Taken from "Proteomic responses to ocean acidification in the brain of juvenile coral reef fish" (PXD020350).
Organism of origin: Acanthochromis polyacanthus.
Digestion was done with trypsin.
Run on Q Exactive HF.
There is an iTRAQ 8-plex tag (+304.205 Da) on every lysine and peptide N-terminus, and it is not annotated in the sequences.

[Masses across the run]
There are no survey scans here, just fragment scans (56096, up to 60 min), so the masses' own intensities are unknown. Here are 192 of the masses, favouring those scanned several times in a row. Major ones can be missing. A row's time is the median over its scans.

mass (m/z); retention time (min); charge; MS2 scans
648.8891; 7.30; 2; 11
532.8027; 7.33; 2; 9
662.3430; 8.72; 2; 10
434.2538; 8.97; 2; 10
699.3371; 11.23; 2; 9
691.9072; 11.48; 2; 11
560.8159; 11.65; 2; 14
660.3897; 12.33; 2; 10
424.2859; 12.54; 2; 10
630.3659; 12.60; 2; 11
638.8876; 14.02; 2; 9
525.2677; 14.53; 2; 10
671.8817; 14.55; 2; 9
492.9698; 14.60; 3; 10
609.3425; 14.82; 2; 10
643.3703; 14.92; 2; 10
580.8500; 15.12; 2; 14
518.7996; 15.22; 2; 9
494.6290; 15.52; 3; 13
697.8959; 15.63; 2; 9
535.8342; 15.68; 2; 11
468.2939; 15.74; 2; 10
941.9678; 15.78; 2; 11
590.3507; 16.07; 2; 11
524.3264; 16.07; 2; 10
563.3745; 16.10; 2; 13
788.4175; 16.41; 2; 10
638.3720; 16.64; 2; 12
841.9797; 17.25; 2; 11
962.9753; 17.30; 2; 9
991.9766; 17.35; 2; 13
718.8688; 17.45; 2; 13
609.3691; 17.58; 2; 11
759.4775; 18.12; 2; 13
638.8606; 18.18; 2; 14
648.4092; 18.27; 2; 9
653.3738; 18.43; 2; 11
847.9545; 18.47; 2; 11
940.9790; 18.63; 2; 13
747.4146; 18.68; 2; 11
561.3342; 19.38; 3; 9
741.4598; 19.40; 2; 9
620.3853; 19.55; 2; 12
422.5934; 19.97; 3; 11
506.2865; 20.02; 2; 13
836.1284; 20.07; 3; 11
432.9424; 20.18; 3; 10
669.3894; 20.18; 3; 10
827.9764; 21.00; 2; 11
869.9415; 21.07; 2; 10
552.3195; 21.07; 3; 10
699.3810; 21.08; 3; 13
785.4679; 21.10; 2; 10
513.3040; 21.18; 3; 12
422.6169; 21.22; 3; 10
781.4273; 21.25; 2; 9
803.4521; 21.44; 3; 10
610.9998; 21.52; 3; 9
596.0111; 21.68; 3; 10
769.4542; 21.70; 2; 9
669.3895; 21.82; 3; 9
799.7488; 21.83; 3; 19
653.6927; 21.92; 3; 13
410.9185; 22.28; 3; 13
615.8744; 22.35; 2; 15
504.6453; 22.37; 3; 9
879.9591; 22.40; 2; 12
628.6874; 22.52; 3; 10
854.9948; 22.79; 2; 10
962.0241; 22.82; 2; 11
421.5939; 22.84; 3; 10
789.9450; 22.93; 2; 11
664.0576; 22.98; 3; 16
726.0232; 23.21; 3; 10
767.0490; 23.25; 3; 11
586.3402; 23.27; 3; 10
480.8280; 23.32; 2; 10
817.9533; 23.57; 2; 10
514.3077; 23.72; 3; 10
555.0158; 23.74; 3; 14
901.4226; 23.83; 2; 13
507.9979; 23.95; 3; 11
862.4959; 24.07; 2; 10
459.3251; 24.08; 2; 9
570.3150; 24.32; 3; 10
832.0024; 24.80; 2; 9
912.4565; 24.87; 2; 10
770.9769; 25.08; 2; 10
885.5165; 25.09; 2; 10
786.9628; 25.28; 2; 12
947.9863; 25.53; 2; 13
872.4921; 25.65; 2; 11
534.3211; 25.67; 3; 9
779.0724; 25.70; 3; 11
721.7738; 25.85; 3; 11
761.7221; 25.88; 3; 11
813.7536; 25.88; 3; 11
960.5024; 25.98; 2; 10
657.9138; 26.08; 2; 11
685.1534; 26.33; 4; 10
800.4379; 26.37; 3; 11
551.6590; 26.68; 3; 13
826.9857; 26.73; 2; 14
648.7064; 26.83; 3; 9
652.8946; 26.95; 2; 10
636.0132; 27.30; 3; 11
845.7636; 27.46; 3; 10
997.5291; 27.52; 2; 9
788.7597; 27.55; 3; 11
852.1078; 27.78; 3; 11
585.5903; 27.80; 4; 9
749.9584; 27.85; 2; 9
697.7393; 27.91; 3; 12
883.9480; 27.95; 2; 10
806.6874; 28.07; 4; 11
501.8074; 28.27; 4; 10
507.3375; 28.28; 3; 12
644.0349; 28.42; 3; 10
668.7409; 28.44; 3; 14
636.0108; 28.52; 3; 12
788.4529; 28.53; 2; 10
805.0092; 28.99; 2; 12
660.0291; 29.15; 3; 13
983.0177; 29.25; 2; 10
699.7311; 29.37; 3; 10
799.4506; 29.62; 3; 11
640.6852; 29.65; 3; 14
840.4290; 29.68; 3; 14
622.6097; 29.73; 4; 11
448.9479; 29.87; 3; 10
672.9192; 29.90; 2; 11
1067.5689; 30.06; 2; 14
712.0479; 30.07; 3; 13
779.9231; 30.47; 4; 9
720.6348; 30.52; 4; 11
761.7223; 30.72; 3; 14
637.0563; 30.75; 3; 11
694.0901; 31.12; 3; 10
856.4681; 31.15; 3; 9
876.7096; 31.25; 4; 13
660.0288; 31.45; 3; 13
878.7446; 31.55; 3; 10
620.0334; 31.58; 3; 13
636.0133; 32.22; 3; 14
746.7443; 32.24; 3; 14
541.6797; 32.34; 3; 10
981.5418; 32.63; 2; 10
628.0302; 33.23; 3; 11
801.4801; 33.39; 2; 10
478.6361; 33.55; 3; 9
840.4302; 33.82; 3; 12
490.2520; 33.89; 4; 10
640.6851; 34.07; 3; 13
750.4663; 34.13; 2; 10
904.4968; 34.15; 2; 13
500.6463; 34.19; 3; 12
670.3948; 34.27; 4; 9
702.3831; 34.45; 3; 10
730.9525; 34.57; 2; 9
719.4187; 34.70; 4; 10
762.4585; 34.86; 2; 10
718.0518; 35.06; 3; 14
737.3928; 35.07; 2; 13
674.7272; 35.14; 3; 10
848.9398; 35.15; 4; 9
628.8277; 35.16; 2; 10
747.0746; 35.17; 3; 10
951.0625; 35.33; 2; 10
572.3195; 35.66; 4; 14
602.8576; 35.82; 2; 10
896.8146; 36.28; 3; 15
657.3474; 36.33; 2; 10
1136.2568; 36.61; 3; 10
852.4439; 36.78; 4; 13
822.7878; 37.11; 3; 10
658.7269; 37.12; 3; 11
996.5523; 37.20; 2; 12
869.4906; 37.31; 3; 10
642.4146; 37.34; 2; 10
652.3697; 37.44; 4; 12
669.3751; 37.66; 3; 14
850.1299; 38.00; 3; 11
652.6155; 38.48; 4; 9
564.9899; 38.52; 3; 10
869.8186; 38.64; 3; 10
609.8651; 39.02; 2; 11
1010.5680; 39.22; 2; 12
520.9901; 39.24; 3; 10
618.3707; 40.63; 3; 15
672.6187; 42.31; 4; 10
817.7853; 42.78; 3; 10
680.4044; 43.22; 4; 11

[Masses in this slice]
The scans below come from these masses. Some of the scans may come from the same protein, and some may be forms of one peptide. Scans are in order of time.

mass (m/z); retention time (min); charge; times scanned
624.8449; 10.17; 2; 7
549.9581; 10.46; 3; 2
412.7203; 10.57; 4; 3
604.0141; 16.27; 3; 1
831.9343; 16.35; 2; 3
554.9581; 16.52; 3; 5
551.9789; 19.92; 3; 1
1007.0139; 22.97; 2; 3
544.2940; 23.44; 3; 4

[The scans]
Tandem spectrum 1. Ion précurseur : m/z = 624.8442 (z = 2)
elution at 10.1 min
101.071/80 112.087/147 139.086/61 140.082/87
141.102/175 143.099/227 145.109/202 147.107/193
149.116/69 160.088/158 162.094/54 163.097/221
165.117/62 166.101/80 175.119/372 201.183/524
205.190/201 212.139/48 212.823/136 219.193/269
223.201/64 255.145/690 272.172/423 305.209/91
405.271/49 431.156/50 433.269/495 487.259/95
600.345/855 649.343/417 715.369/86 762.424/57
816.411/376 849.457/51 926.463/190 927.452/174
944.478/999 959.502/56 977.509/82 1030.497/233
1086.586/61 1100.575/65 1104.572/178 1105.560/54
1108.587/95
Peptide matches:
* QTDISQPR [near certain, 99%]
Matched peaks:
101.071  imm Q
112.087  imm R-17
175.119  y(1)
255.145  y(2)-17
272.172  y(2)
305.209  whole tag
405.271  a(1)
433.269  b(1)
487.259  y(4)
600.345  y(5)
649.343  b(3)
715.369  y(6)
762.424  b(4)
816.411  y(7)
849.457  b(5)
959.502  b(6)-18
977.509  b(6)

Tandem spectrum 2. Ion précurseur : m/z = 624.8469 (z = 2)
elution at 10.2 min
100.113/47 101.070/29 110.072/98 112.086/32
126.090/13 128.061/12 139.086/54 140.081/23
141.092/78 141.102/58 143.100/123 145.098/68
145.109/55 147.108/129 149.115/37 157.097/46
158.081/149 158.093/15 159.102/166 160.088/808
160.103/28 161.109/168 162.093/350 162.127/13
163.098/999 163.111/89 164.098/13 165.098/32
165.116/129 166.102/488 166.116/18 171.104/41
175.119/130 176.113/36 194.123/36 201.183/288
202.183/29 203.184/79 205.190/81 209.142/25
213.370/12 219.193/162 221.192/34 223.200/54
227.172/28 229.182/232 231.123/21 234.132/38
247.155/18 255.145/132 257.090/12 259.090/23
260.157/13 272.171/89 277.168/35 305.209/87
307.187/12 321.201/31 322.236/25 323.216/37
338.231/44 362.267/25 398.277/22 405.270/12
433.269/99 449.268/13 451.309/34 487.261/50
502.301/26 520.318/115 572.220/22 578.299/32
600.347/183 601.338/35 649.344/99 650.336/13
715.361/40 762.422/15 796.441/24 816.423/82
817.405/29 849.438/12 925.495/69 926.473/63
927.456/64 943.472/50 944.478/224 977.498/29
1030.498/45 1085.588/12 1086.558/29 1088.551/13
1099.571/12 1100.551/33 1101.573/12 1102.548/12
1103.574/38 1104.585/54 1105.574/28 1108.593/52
Same precursor as scan 1 and at about the same time. Recurring here: scan 1's b(3), b(4), y(1), y(2), y(4), y(5), y(6) and y(7).
Peptide matches:
* QTDISQPR [very likely, 90%]
Matched peaks:
101.070  imm Q
112.086  imm R-17
158.093  y(1)-17
175.119  y(1)
255.145  y(2)-17
272.171  y(2)
305.209  whole tag
405.270  a(1)
433.269  b(1)
487.261  y(4)
600.347  y(5)
649.344  b(3)
715.361  y(6)
762.422  b(4)
816.423  y(7)

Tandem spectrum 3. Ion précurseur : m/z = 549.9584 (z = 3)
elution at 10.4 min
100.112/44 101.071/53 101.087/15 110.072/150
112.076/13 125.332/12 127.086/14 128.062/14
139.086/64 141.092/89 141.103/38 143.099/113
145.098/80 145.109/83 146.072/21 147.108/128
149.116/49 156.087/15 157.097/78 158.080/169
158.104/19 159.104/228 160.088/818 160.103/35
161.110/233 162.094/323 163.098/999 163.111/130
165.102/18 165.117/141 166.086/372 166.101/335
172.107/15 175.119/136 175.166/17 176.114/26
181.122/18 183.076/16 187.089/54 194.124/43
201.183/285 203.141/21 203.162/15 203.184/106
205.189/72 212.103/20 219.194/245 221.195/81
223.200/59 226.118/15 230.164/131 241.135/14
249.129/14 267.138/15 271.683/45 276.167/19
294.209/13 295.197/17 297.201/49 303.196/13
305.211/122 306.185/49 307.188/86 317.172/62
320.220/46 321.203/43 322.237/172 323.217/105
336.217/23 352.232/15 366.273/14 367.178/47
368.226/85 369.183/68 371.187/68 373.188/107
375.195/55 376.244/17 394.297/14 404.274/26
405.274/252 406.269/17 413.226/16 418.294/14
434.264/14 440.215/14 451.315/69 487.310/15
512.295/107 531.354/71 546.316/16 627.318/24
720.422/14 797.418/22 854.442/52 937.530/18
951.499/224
Peptide matches:
* M[+15.9949]LMPGGIDVHTR picked at isotope +1 [likely, 65%]
* MLM[+15.9949]PGGIDVHTR picked at isotope +1 [long shot, 15%]
The site of the modification is ambiguous.
Matched peaks for the leading candidate:
110.072  imm H
175.119  y(1)
276.167  y(2)
305.211  whole tag
413.226  y(3)
512.295  y(4)
627.318  y(5)
797.418  y(7)
854.442  y(8)
951.499  y(9)

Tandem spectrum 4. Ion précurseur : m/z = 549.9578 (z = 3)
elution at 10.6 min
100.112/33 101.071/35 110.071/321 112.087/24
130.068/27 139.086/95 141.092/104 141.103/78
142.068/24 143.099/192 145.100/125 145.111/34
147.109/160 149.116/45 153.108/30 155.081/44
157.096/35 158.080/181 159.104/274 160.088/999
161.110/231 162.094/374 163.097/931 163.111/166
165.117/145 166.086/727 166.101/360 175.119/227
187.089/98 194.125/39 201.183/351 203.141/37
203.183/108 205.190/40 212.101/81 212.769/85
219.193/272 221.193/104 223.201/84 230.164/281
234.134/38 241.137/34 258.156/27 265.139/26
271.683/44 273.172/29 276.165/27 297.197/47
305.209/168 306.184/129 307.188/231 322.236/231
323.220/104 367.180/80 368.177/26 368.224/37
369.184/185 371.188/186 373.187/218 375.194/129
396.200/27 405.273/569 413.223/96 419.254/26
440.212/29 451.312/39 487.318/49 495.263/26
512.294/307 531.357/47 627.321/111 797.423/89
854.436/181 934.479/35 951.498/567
Peptide matches:
* M[+15.9949]LMPGGIDVHTR picked at isotope +1 [likely, 75%]
* MLM[+15.9949]PGGIDVHTR picked at isotope +1 [long shot, 25%]
The site of the modification is ambiguous.
Matched peaks for the leading candidate:
110.071  imm H
112.087  imm R-17
175.119  y(1)
258.156  y(2)-18
276.165  y(2)
396.200  y(3)-17
413.223  y(3)
495.263  y(4)-17
512.294  y(4)
627.321  y(5)
797.423  y(7)
854.436  y(8)
934.479  y(9)-17
951.498  y(9)

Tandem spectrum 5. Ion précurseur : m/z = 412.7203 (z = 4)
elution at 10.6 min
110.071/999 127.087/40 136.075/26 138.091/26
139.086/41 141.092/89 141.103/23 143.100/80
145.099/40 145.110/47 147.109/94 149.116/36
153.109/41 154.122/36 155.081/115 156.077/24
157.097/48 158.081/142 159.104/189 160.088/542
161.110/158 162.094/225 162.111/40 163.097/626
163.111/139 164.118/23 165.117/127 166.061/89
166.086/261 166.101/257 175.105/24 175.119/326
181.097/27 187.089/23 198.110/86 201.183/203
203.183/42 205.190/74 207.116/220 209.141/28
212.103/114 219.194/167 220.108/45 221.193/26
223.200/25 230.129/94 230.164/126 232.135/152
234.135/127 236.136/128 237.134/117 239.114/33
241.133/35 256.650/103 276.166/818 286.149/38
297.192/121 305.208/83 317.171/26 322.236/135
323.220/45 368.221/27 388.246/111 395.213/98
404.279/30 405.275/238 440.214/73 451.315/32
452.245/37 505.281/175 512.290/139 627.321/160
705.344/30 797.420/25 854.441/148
Peptide matches:
* M[+15.9949]LMPGGIDVHTR picked at isotope +1 [very likely, 95%]
* MLM[+15.9949]PGGIDVHTR picked at isotope +1 [long shot, 5%]
The site of the modification is ambiguous.
Matched peaks for the leading candidate:
110.071  imm H
175.119  y(1)
198.110  y(3)-18(2+)
207.116  y(3)(2+)
212.103  PGG internal
256.650  y(4)(2+)
276.166  y(2)
395.213  y(3)-18
440.214  PGGID internal
452.245  b(1)
512.290  y(4)
627.321  y(5)
797.420  y(7)
854.441  y(8)

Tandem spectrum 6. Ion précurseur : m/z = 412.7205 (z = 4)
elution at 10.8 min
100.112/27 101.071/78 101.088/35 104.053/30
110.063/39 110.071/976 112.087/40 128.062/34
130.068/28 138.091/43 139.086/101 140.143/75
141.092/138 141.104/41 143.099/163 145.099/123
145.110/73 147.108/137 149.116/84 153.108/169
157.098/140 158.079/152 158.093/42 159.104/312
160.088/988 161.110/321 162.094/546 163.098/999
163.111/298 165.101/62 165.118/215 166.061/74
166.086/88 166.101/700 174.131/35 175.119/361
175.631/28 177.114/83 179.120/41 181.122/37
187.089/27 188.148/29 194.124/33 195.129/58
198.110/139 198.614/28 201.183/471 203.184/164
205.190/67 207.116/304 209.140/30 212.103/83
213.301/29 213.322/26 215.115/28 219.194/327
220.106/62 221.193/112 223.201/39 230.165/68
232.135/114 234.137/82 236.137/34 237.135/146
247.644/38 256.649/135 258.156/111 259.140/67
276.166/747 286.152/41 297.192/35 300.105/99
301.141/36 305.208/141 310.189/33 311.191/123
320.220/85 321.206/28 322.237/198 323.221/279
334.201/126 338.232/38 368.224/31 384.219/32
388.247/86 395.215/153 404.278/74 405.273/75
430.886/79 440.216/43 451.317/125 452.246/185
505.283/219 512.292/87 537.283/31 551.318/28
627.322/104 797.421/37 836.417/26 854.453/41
Peptide matches:
* M[+15.9949]LMPGGIDVHTR picked at isotope +1 [very likely, 95%]
Matched peaks:
104.053  imm M
110.071  imm H
112.087  imm R-17
158.093  y(1)-17
175.119  y(1)
198.110  y(3)-18(2+)
198.614  y(3)-18(2+) iso1
207.116  y(3)(2+)
212.103  PGG internal
247.644  y(4)-18(2+)
256.649  y(4)(2+)
258.156  y(2)-18
259.140  y(2)-17
276.166  y(2)
395.215  y(3)-18
440.216  PGGID internal
452.246  b(1)
512.292  y(4)
627.322  y(5)
797.421  y(7)
854.453  y(8)

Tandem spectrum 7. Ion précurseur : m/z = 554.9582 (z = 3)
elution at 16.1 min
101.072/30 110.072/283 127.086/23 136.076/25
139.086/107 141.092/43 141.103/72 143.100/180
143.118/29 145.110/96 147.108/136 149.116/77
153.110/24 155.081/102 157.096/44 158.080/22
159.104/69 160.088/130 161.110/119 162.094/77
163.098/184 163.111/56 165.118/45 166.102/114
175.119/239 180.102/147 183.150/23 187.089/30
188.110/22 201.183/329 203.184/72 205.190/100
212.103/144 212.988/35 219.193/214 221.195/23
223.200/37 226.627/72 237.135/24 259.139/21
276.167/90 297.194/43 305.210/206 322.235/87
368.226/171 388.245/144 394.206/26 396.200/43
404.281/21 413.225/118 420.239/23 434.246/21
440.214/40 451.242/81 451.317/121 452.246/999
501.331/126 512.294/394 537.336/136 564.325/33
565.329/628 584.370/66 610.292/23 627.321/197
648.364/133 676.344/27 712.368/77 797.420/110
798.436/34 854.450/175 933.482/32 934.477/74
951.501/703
Peptide matches:
* M[+15.9949]LM[+15.9949]PGGIDVHTR [near certain, 99%]
Matched peaks:
110.072  imm H
127.086  PG-28 internal
155.081  PG internal
175.119  y(1)
212.103  PGG internal
237.135  VH internal
259.139  y(2)-17
276.167  y(2)
305.210  whole tag
396.200  y(3)-17
413.225  y(3)
440.214  PGGID internal
452.246  b(1)
501.331  b(2)-64
512.294  y(4)
537.336  a(2)
565.329  b(2)
610.292  y(5)-17
627.321  y(5)
712.368  b(3)
797.420  y(7)
854.450  y(8)
933.482  y(9)-18
934.477  y(9)-17
951.501  y(9)

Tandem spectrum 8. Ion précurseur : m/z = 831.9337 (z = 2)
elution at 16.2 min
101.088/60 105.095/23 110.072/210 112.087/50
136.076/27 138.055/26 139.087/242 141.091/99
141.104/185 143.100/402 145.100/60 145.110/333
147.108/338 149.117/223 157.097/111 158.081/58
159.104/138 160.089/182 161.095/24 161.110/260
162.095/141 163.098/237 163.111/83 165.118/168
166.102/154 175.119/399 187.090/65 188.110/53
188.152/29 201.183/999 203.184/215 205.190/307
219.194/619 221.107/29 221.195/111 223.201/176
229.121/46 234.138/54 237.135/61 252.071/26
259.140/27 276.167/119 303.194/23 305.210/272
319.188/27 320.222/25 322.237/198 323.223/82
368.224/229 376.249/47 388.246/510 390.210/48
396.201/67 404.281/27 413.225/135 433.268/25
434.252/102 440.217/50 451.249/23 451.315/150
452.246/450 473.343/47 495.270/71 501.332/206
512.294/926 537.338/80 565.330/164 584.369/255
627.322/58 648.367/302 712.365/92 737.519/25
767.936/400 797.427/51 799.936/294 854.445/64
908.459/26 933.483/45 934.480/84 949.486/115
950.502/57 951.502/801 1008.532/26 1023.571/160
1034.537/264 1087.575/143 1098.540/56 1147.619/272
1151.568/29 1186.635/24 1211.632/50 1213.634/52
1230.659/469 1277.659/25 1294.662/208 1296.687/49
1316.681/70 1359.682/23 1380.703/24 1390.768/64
Same neutral mass as scan 7, in a different charge state and at about the same time. Recurring here: scan 7's y(1), y(2), y(3), y(4), y(5), y(7), y(8) and y(9).
Peptide matches:
* M[+15.9949]LM[+15.9949]PGGIDVHTR [near certain, 99%]
Matched peaks:
110.072  imm H
112.087  imm R-17
175.119  y(1)
259.140  y(2)-17
276.167  y(2)
390.210  y(7)-18(2+)
396.201  y(3)-17
413.225  y(3)
440.217  PGGID internal
452.246  b(1)
495.270  y(4)-17
501.332  b(2)-64
512.294  y(4)
537.338  a(2)
565.330  b(2)
627.322  y(5)
648.367  b(3)-64
712.365  b(3)
797.427  y(7)
799.936  precursor-64(2+)
854.445  y(8)
933.483  y(9)-18
934.480  y(9)-17
951.502  y(9)
1034.537  y(10)-64
1087.575  b(8)-64
1098.540  y(10)
1147.619  y(11)-64
1151.568  b(8)
1211.632  y(11)

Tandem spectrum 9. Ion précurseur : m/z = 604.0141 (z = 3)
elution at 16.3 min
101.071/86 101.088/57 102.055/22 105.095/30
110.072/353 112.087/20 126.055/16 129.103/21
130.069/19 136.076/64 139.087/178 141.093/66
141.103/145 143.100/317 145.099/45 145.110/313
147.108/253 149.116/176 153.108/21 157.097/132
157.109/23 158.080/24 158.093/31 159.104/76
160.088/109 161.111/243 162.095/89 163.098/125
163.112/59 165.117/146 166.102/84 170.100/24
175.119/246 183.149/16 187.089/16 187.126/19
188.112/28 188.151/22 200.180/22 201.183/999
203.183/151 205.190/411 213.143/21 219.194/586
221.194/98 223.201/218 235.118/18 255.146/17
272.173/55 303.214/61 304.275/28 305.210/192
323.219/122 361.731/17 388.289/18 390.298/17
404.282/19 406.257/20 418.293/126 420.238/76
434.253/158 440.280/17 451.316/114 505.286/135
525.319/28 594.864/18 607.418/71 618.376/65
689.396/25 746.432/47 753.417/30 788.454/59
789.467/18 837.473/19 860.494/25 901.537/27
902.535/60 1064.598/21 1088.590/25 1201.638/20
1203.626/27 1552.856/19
Peptide matches:
* EALQNLDDKR [very likely, 90%]
Matched peaks:
101.071  imm Q
102.055  imm E
112.087  imm R-17
157.109  y(1)-18
158.093  y(1)-17
175.119  y(1)
305.210  whole tag
361.731  y(3)(2+)
406.257  a(1)
434.253  b(1)
505.286  b(2)
607.418  y(2)
618.376  b(3)
746.432  b(4)
837.473  y(4)
860.494  b(5)
1064.598  y(6)
1088.590  b(7)
1203.626  b(8)

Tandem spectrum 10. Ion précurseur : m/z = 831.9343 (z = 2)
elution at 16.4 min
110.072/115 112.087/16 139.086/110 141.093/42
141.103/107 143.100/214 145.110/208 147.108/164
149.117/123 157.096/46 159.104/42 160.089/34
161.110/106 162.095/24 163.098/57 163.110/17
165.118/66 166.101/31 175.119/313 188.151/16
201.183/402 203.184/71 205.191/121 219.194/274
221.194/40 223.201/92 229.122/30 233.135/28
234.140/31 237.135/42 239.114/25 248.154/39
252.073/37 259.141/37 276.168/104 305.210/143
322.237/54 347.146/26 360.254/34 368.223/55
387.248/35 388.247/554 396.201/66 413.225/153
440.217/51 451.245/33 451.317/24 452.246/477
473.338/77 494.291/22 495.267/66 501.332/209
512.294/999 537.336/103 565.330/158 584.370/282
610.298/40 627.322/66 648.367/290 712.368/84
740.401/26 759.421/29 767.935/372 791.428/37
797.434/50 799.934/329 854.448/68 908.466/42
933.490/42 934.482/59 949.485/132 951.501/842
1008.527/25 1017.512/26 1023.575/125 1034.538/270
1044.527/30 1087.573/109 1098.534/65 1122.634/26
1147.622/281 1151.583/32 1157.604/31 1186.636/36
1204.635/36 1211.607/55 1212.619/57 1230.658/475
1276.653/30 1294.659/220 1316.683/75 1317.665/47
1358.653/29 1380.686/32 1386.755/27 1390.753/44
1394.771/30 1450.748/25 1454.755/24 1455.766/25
Same precursor as scan 8 and at about the same time. Recurring here: that scan's y(3), y(4), y(5), y(7), y(8), y(9), y(10) and y(11).
Peptide matches:
* M[+15.9949]LM[+15.9949]PGGIDVHTR [near certain, 99%]
Matched peaks:
110.072  imm H
112.087  imm R-17
175.119  y(1)
259.141  y(2)-17
276.168  y(2)
305.210  whole tag
396.201  y(3)-17
413.225  y(3)
440.217  PGGID internal
452.246  b(1)
495.267  y(4)-17
501.332  b(2)-64
512.294  y(4)
537.336  a(2)
565.330  b(2)
610.298  y(5)-17
627.322  y(5)
648.367  b(3)-64
712.368  b(3)
740.401  y(6)
797.434  y(7)
799.934  precursor-64(2+)
854.448  y(8)
933.490  y(9)-18
934.482  y(9)-17
951.501  y(9)
1034.538  y(10)-64
1087.573  b(8)-64
1098.534  y(10)
1147.622  y(11)-64
1151.583  b(8)
1211.607  y(11)
1212.619  y(11) iso1

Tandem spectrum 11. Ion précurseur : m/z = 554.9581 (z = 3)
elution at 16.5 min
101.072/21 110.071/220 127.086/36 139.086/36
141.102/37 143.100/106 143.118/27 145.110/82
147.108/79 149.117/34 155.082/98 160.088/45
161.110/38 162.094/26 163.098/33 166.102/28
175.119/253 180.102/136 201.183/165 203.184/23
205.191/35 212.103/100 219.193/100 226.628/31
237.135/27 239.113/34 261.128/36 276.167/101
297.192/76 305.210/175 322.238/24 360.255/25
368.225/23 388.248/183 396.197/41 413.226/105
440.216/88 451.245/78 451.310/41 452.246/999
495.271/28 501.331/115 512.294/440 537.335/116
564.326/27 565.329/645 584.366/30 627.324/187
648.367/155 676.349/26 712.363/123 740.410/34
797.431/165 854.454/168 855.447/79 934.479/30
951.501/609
Same precursor as scan 7 and at about the same time. Shared peaks include that scan's y(1), y(2), y(3), y(4), y(5), y(7), y(8) and y(9).
Peptide matches:
* M[+15.9949]LM[+15.9949]PGGIDVHTR [near certain, 99%]
Matched peaks:
110.071  imm H
127.086  PG-28 internal
155.082  PG internal
175.119  y(1)
212.103  PGG internal
237.135  VH internal
239.113  HT internal
261.128  LM[+15.9949] internal
276.167  y(2)
305.210  whole tag
396.197  y(3)-17
413.226  y(3)
440.216  PGGID internal
452.246  b(1)
495.271  y(4)-17
501.331  b(2)-64
512.294  y(4)
537.335  a(2)
565.329  b(2)
627.324  y(5)
648.367  b(3)-64
712.363  b(3)
740.410  y(6)
797.431  y(7)
854.454  y(8)
934.479  y(9)-17
951.501  y(9)

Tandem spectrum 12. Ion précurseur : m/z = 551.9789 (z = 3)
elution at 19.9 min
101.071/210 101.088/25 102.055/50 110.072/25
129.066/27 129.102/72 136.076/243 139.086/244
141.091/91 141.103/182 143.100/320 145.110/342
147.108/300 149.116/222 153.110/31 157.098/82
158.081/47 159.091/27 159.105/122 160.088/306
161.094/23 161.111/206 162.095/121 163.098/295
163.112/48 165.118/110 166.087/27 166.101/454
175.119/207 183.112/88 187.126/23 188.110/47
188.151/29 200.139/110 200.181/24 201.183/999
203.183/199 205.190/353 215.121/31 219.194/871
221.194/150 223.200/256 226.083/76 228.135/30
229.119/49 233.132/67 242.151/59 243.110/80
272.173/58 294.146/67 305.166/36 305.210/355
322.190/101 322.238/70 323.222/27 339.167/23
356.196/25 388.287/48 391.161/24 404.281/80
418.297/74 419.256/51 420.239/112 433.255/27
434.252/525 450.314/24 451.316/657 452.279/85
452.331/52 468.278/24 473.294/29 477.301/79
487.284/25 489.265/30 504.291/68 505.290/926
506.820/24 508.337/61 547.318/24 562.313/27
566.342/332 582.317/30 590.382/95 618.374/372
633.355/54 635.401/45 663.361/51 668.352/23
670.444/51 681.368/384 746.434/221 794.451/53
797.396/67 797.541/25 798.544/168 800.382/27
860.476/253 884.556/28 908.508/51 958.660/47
Against scan 9, the neutral mass is about 156.11 Da lighter. Shared peaks include scan 9's b(1), b(2), b(3), b(4) and b(5). Moved by the same mass: scan 9's y(2) to 451.316 (y(1) here), y(4) to 681.368 (y(3) here).
Peptide matches:
* EALQNLDDK [near certain, 99%]
Matched peaks:
101.071  imm Q
102.055  imm E
305.210  whole tag
434.252  b(1)
451.316  y(1)
487.284  b(2)-18
505.290  b(2)
566.342  y(2)
590.382  a(3)
618.374  b(3)
663.361  y(3)-18
681.368  y(3)
746.434  b(4)
794.451  y(4)
860.476  b(5)

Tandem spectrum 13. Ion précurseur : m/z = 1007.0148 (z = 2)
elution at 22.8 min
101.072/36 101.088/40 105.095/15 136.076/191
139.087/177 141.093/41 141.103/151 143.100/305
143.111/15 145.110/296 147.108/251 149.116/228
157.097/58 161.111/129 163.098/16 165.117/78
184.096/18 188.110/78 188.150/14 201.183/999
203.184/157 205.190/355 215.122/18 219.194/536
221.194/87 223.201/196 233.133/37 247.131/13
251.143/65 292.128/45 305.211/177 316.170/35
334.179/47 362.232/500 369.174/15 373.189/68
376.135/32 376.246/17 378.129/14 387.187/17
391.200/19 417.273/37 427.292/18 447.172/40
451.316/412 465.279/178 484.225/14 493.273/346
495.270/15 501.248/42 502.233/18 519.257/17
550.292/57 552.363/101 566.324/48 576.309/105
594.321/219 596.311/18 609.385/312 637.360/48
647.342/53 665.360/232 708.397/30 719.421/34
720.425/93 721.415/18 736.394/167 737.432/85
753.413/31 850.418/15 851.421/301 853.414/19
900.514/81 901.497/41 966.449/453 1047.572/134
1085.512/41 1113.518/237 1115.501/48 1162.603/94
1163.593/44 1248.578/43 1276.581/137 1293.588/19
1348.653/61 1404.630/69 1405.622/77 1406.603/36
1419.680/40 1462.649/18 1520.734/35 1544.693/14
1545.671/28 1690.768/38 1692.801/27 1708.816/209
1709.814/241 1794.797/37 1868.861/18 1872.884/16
Peptide matches:
* GMTAADDFYQGTK [near certain, 99%]
Matched peaks:
101.072  imm Q
136.076  imm Y
292.128  YQ internal
305.211  whole tag
362.232  b(1)
378.129  DDF internal
451.316  y(1)
465.279  a(2)
493.273  b(2)
552.363  y(2)
566.324  a(3)
576.309  b(3)-18
594.321  b(3)
609.385  y(3)
637.360  a(4)
647.342  b(4)-18
665.360  b(4)
708.397  a(5)
720.425  y(4)-17
736.394  b(5)
851.421  b(6)
900.514  y(5)
966.449  b(7)
1047.572  y(6)
1113.518  b(8)
1162.603  y(7)
1248.578  a(9)
1276.581  b(9)
1348.653  y(9)
1404.630  b(10)
1405.622  b(10) iso1
1520.734  y(11)
1544.693  b(12)-18
1545.671  b(12)-17

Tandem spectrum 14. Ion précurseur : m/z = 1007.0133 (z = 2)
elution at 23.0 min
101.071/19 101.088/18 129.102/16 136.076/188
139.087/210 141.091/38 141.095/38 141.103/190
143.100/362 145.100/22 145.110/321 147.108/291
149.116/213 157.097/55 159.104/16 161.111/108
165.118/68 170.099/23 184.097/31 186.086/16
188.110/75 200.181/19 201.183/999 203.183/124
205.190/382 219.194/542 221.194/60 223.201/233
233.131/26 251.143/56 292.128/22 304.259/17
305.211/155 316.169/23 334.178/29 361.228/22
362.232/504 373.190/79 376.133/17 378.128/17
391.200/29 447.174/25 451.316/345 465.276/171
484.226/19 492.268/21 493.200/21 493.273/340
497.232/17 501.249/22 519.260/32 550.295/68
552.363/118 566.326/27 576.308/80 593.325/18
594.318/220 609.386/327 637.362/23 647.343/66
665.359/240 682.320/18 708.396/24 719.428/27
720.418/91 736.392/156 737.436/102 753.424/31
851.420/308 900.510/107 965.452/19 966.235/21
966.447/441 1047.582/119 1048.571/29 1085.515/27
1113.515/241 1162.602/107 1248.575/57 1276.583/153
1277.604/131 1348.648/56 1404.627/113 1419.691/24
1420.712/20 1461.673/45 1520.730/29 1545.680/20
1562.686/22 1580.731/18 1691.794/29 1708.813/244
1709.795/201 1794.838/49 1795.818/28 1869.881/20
Same precursor as scan 13 and at about the same time. The peaks in common include scan 13's y(1), y(2), y(3), y(5), y(6), y(7), y(9) and y(11).
Peptide matches:
* GMTAADDFYQGTK [near certain, 99%]
Matched peaks:
101.071  imm Q
136.076  imm Y
186.086  QG internal
292.128  YQ internal
305.211  whole tag
362.232  b(1)
378.128  DDF internal
451.316  y(1)
465.276  a(2)
493.273  b(2)
552.363  y(2)
566.326  a(3)
576.308  b(3)-18
594.318  b(3)
609.386  y(3)
637.362  a(4)
647.343  b(4)-18
665.359  b(4)
708.396  a(5)
719.428  y(4)-18
720.418  y(4)-17
736.392  b(5)
737.436  y(4)
851.420  b(6)
900.510  y(5)
966.447  b(7)
1047.582  y(6)
1085.515  a(8)
1113.515  b(8)
1162.602  y(7)
1248.575  a(9)
1276.583  b(9)
1348.648  y(9)
1404.627  b(10)
1419.691  y(10)
1461.673  b(11)
1520.730  y(11)
1545.680  b(12)-17
1562.686  b(12)

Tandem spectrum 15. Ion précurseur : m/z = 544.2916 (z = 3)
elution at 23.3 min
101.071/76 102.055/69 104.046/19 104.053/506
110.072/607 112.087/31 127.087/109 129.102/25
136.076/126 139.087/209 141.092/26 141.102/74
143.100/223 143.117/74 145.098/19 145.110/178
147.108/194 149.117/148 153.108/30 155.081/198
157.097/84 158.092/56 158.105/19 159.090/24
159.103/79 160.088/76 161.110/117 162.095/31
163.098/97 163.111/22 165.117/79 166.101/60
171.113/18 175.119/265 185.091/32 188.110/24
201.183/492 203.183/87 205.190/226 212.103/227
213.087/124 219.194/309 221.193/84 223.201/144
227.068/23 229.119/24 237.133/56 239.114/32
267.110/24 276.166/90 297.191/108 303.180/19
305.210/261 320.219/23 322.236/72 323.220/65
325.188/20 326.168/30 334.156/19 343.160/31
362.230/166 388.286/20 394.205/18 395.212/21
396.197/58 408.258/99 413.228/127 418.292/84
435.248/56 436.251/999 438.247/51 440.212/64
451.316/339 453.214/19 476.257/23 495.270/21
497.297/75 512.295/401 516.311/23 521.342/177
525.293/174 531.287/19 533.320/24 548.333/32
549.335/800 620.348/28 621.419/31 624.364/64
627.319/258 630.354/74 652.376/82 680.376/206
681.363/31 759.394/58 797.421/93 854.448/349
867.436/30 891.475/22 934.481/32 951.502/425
Compared with scan 11, this peptide measures about 32.00 Da lighter. The peaks in common include that scan's y(1), y(2), y(3), y(4), y(5), y(7), y(8) and y(9). Moved by the same mass: scan 11's b(3) to 680.376.
Peptide matches:
* MLMPGGIDVHTR [very likely, 90%]
Matched peaks:
104.053  imm M
110.072  imm H
112.087  imm R-17
127.087  PG-28 internal
143.117  GI-28 internal
155.081  PG internal
158.092  y(1)-17
171.113  GI internal
175.119  y(1)
212.103  PGG internal
229.119  ID internal
237.133  VH internal
239.114  HT internal
276.166  y(2)
305.210  whole tag
325.188  PGGI internal
343.160  GGID internal
395.212  y(3)-18
396.197  y(3)-17
408.258  a(1)
413.228  y(3)
436.251  b(1)
440.212  PGGID internal
476.257  y(9)(2+)
495.270  y(4)-17
512.295  y(4)
521.342  a(2)
549.335  b(2)
627.319  y(5)
652.376  a(3)
680.376  b(3)
797.421  y(7)
854.448  y(8)
891.475  b(6)
934.481  y(9)-17
951.502  y(9)

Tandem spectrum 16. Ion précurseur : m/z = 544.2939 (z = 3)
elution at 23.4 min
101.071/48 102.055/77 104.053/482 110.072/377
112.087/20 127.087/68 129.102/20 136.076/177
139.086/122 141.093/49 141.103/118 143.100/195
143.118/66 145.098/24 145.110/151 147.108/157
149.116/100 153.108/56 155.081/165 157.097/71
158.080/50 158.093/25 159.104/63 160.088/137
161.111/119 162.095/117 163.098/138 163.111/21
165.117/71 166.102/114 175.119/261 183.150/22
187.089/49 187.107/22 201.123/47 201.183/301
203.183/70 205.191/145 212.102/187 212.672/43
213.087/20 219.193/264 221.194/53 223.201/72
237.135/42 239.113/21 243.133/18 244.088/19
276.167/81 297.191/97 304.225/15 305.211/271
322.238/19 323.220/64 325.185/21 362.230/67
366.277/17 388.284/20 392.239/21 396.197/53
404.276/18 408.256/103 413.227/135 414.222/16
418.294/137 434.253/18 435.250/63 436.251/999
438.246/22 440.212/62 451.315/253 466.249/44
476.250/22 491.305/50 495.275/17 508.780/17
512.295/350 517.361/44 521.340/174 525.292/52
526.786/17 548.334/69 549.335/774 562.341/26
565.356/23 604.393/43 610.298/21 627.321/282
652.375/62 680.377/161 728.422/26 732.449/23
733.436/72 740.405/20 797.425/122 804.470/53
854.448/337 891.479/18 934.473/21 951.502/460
Same precursor as scan 15 and at about the same time. The peaks in common include that scan's y(2), y(3), y(4), y(5), y(7), y(8), y(9) and y(9)(2+).
Peptide matches:
* MLMPGGIDVHTR [near certain, 99%]
Matched peaks:
104.053  imm M
110.072  imm H
112.087  imm R-17
127.087  PG-28 internal
155.081  PG internal
158.093  y(1)-17
175.119  y(1)
212.102  PGG internal
237.135  VH internal
239.113  HT internal
276.167  y(2)
305.211  whole tag
325.185  PGGI internal
396.197  y(3)-17
408.256  a(1)
413.227  y(3)
436.251  b(1)
440.212  PGGID internal
476.250  y(9)(2+)
512.295  y(4)
521.340  a(2)
549.335  b(2)
610.298  y(5)-17
627.321  y(5)
652.375  a(3)
680.377  b(3)
740.405  y(6)
797.425  y(7)
854.448  y(8)
891.479  b(6)
934.473  y(9)-17
951.502  y(9)

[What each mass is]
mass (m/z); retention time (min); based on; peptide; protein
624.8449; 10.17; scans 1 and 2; QTDISQPR; Dihydropyrimidinase-related protein 2 (A0A3Q1GS24)
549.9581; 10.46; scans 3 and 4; M[+15.9949]LMPGGIDVHTR picked at isotope +1 (site uncertain); Dihydropyrimidinase-related protein 2 (A0A3Q1GS24)
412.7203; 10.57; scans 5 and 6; M[+15.9949]LMPGGIDVHTR picked at isotope +1; Dihydropyrimidinase-related protein 2 (A0A3Q1GS24)
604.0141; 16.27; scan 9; EALQNLDDKR; Dihydropyrimidinase-related protein 2 (A0A3Q1GS24)
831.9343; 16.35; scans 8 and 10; M[+15.9949]LM[+15.9949]PGGIDVHTR; Dihydropyrimidinase-related protein 2 (A0A3Q1GS24)
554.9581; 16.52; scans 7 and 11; M[+15.9949]LM[+15.9949]PGGIDVHTR; Dihydropyrimidinase-related protein 2 (A0A3Q1GS24)
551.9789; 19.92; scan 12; EALQNLDDK; Dihydropyrimidinase-related protein 2 (A0A3Q1GS24)
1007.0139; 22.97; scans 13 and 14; GMTAADDFYQGTK; Dihydropyrimidinase-related protein 2 (A0A3Q1GS24)
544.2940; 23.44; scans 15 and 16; MLMPGGIDVHTR; Dihydropyrimidinase-related protein 2 (A0A3Q1GS24)

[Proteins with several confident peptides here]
- Scans 1, 2, 4, 5, 6, 7, 8, 9, 10, 11, 12, 13, 14, 15 and 16: 5 peptides of Dihydropyrimidinase-related protein 2 (A0A3Q1GS24). These scans cover residues 62-69, 80-89, 140-151 and 158-170 of its 648 residues. Scan 3 may belong here too.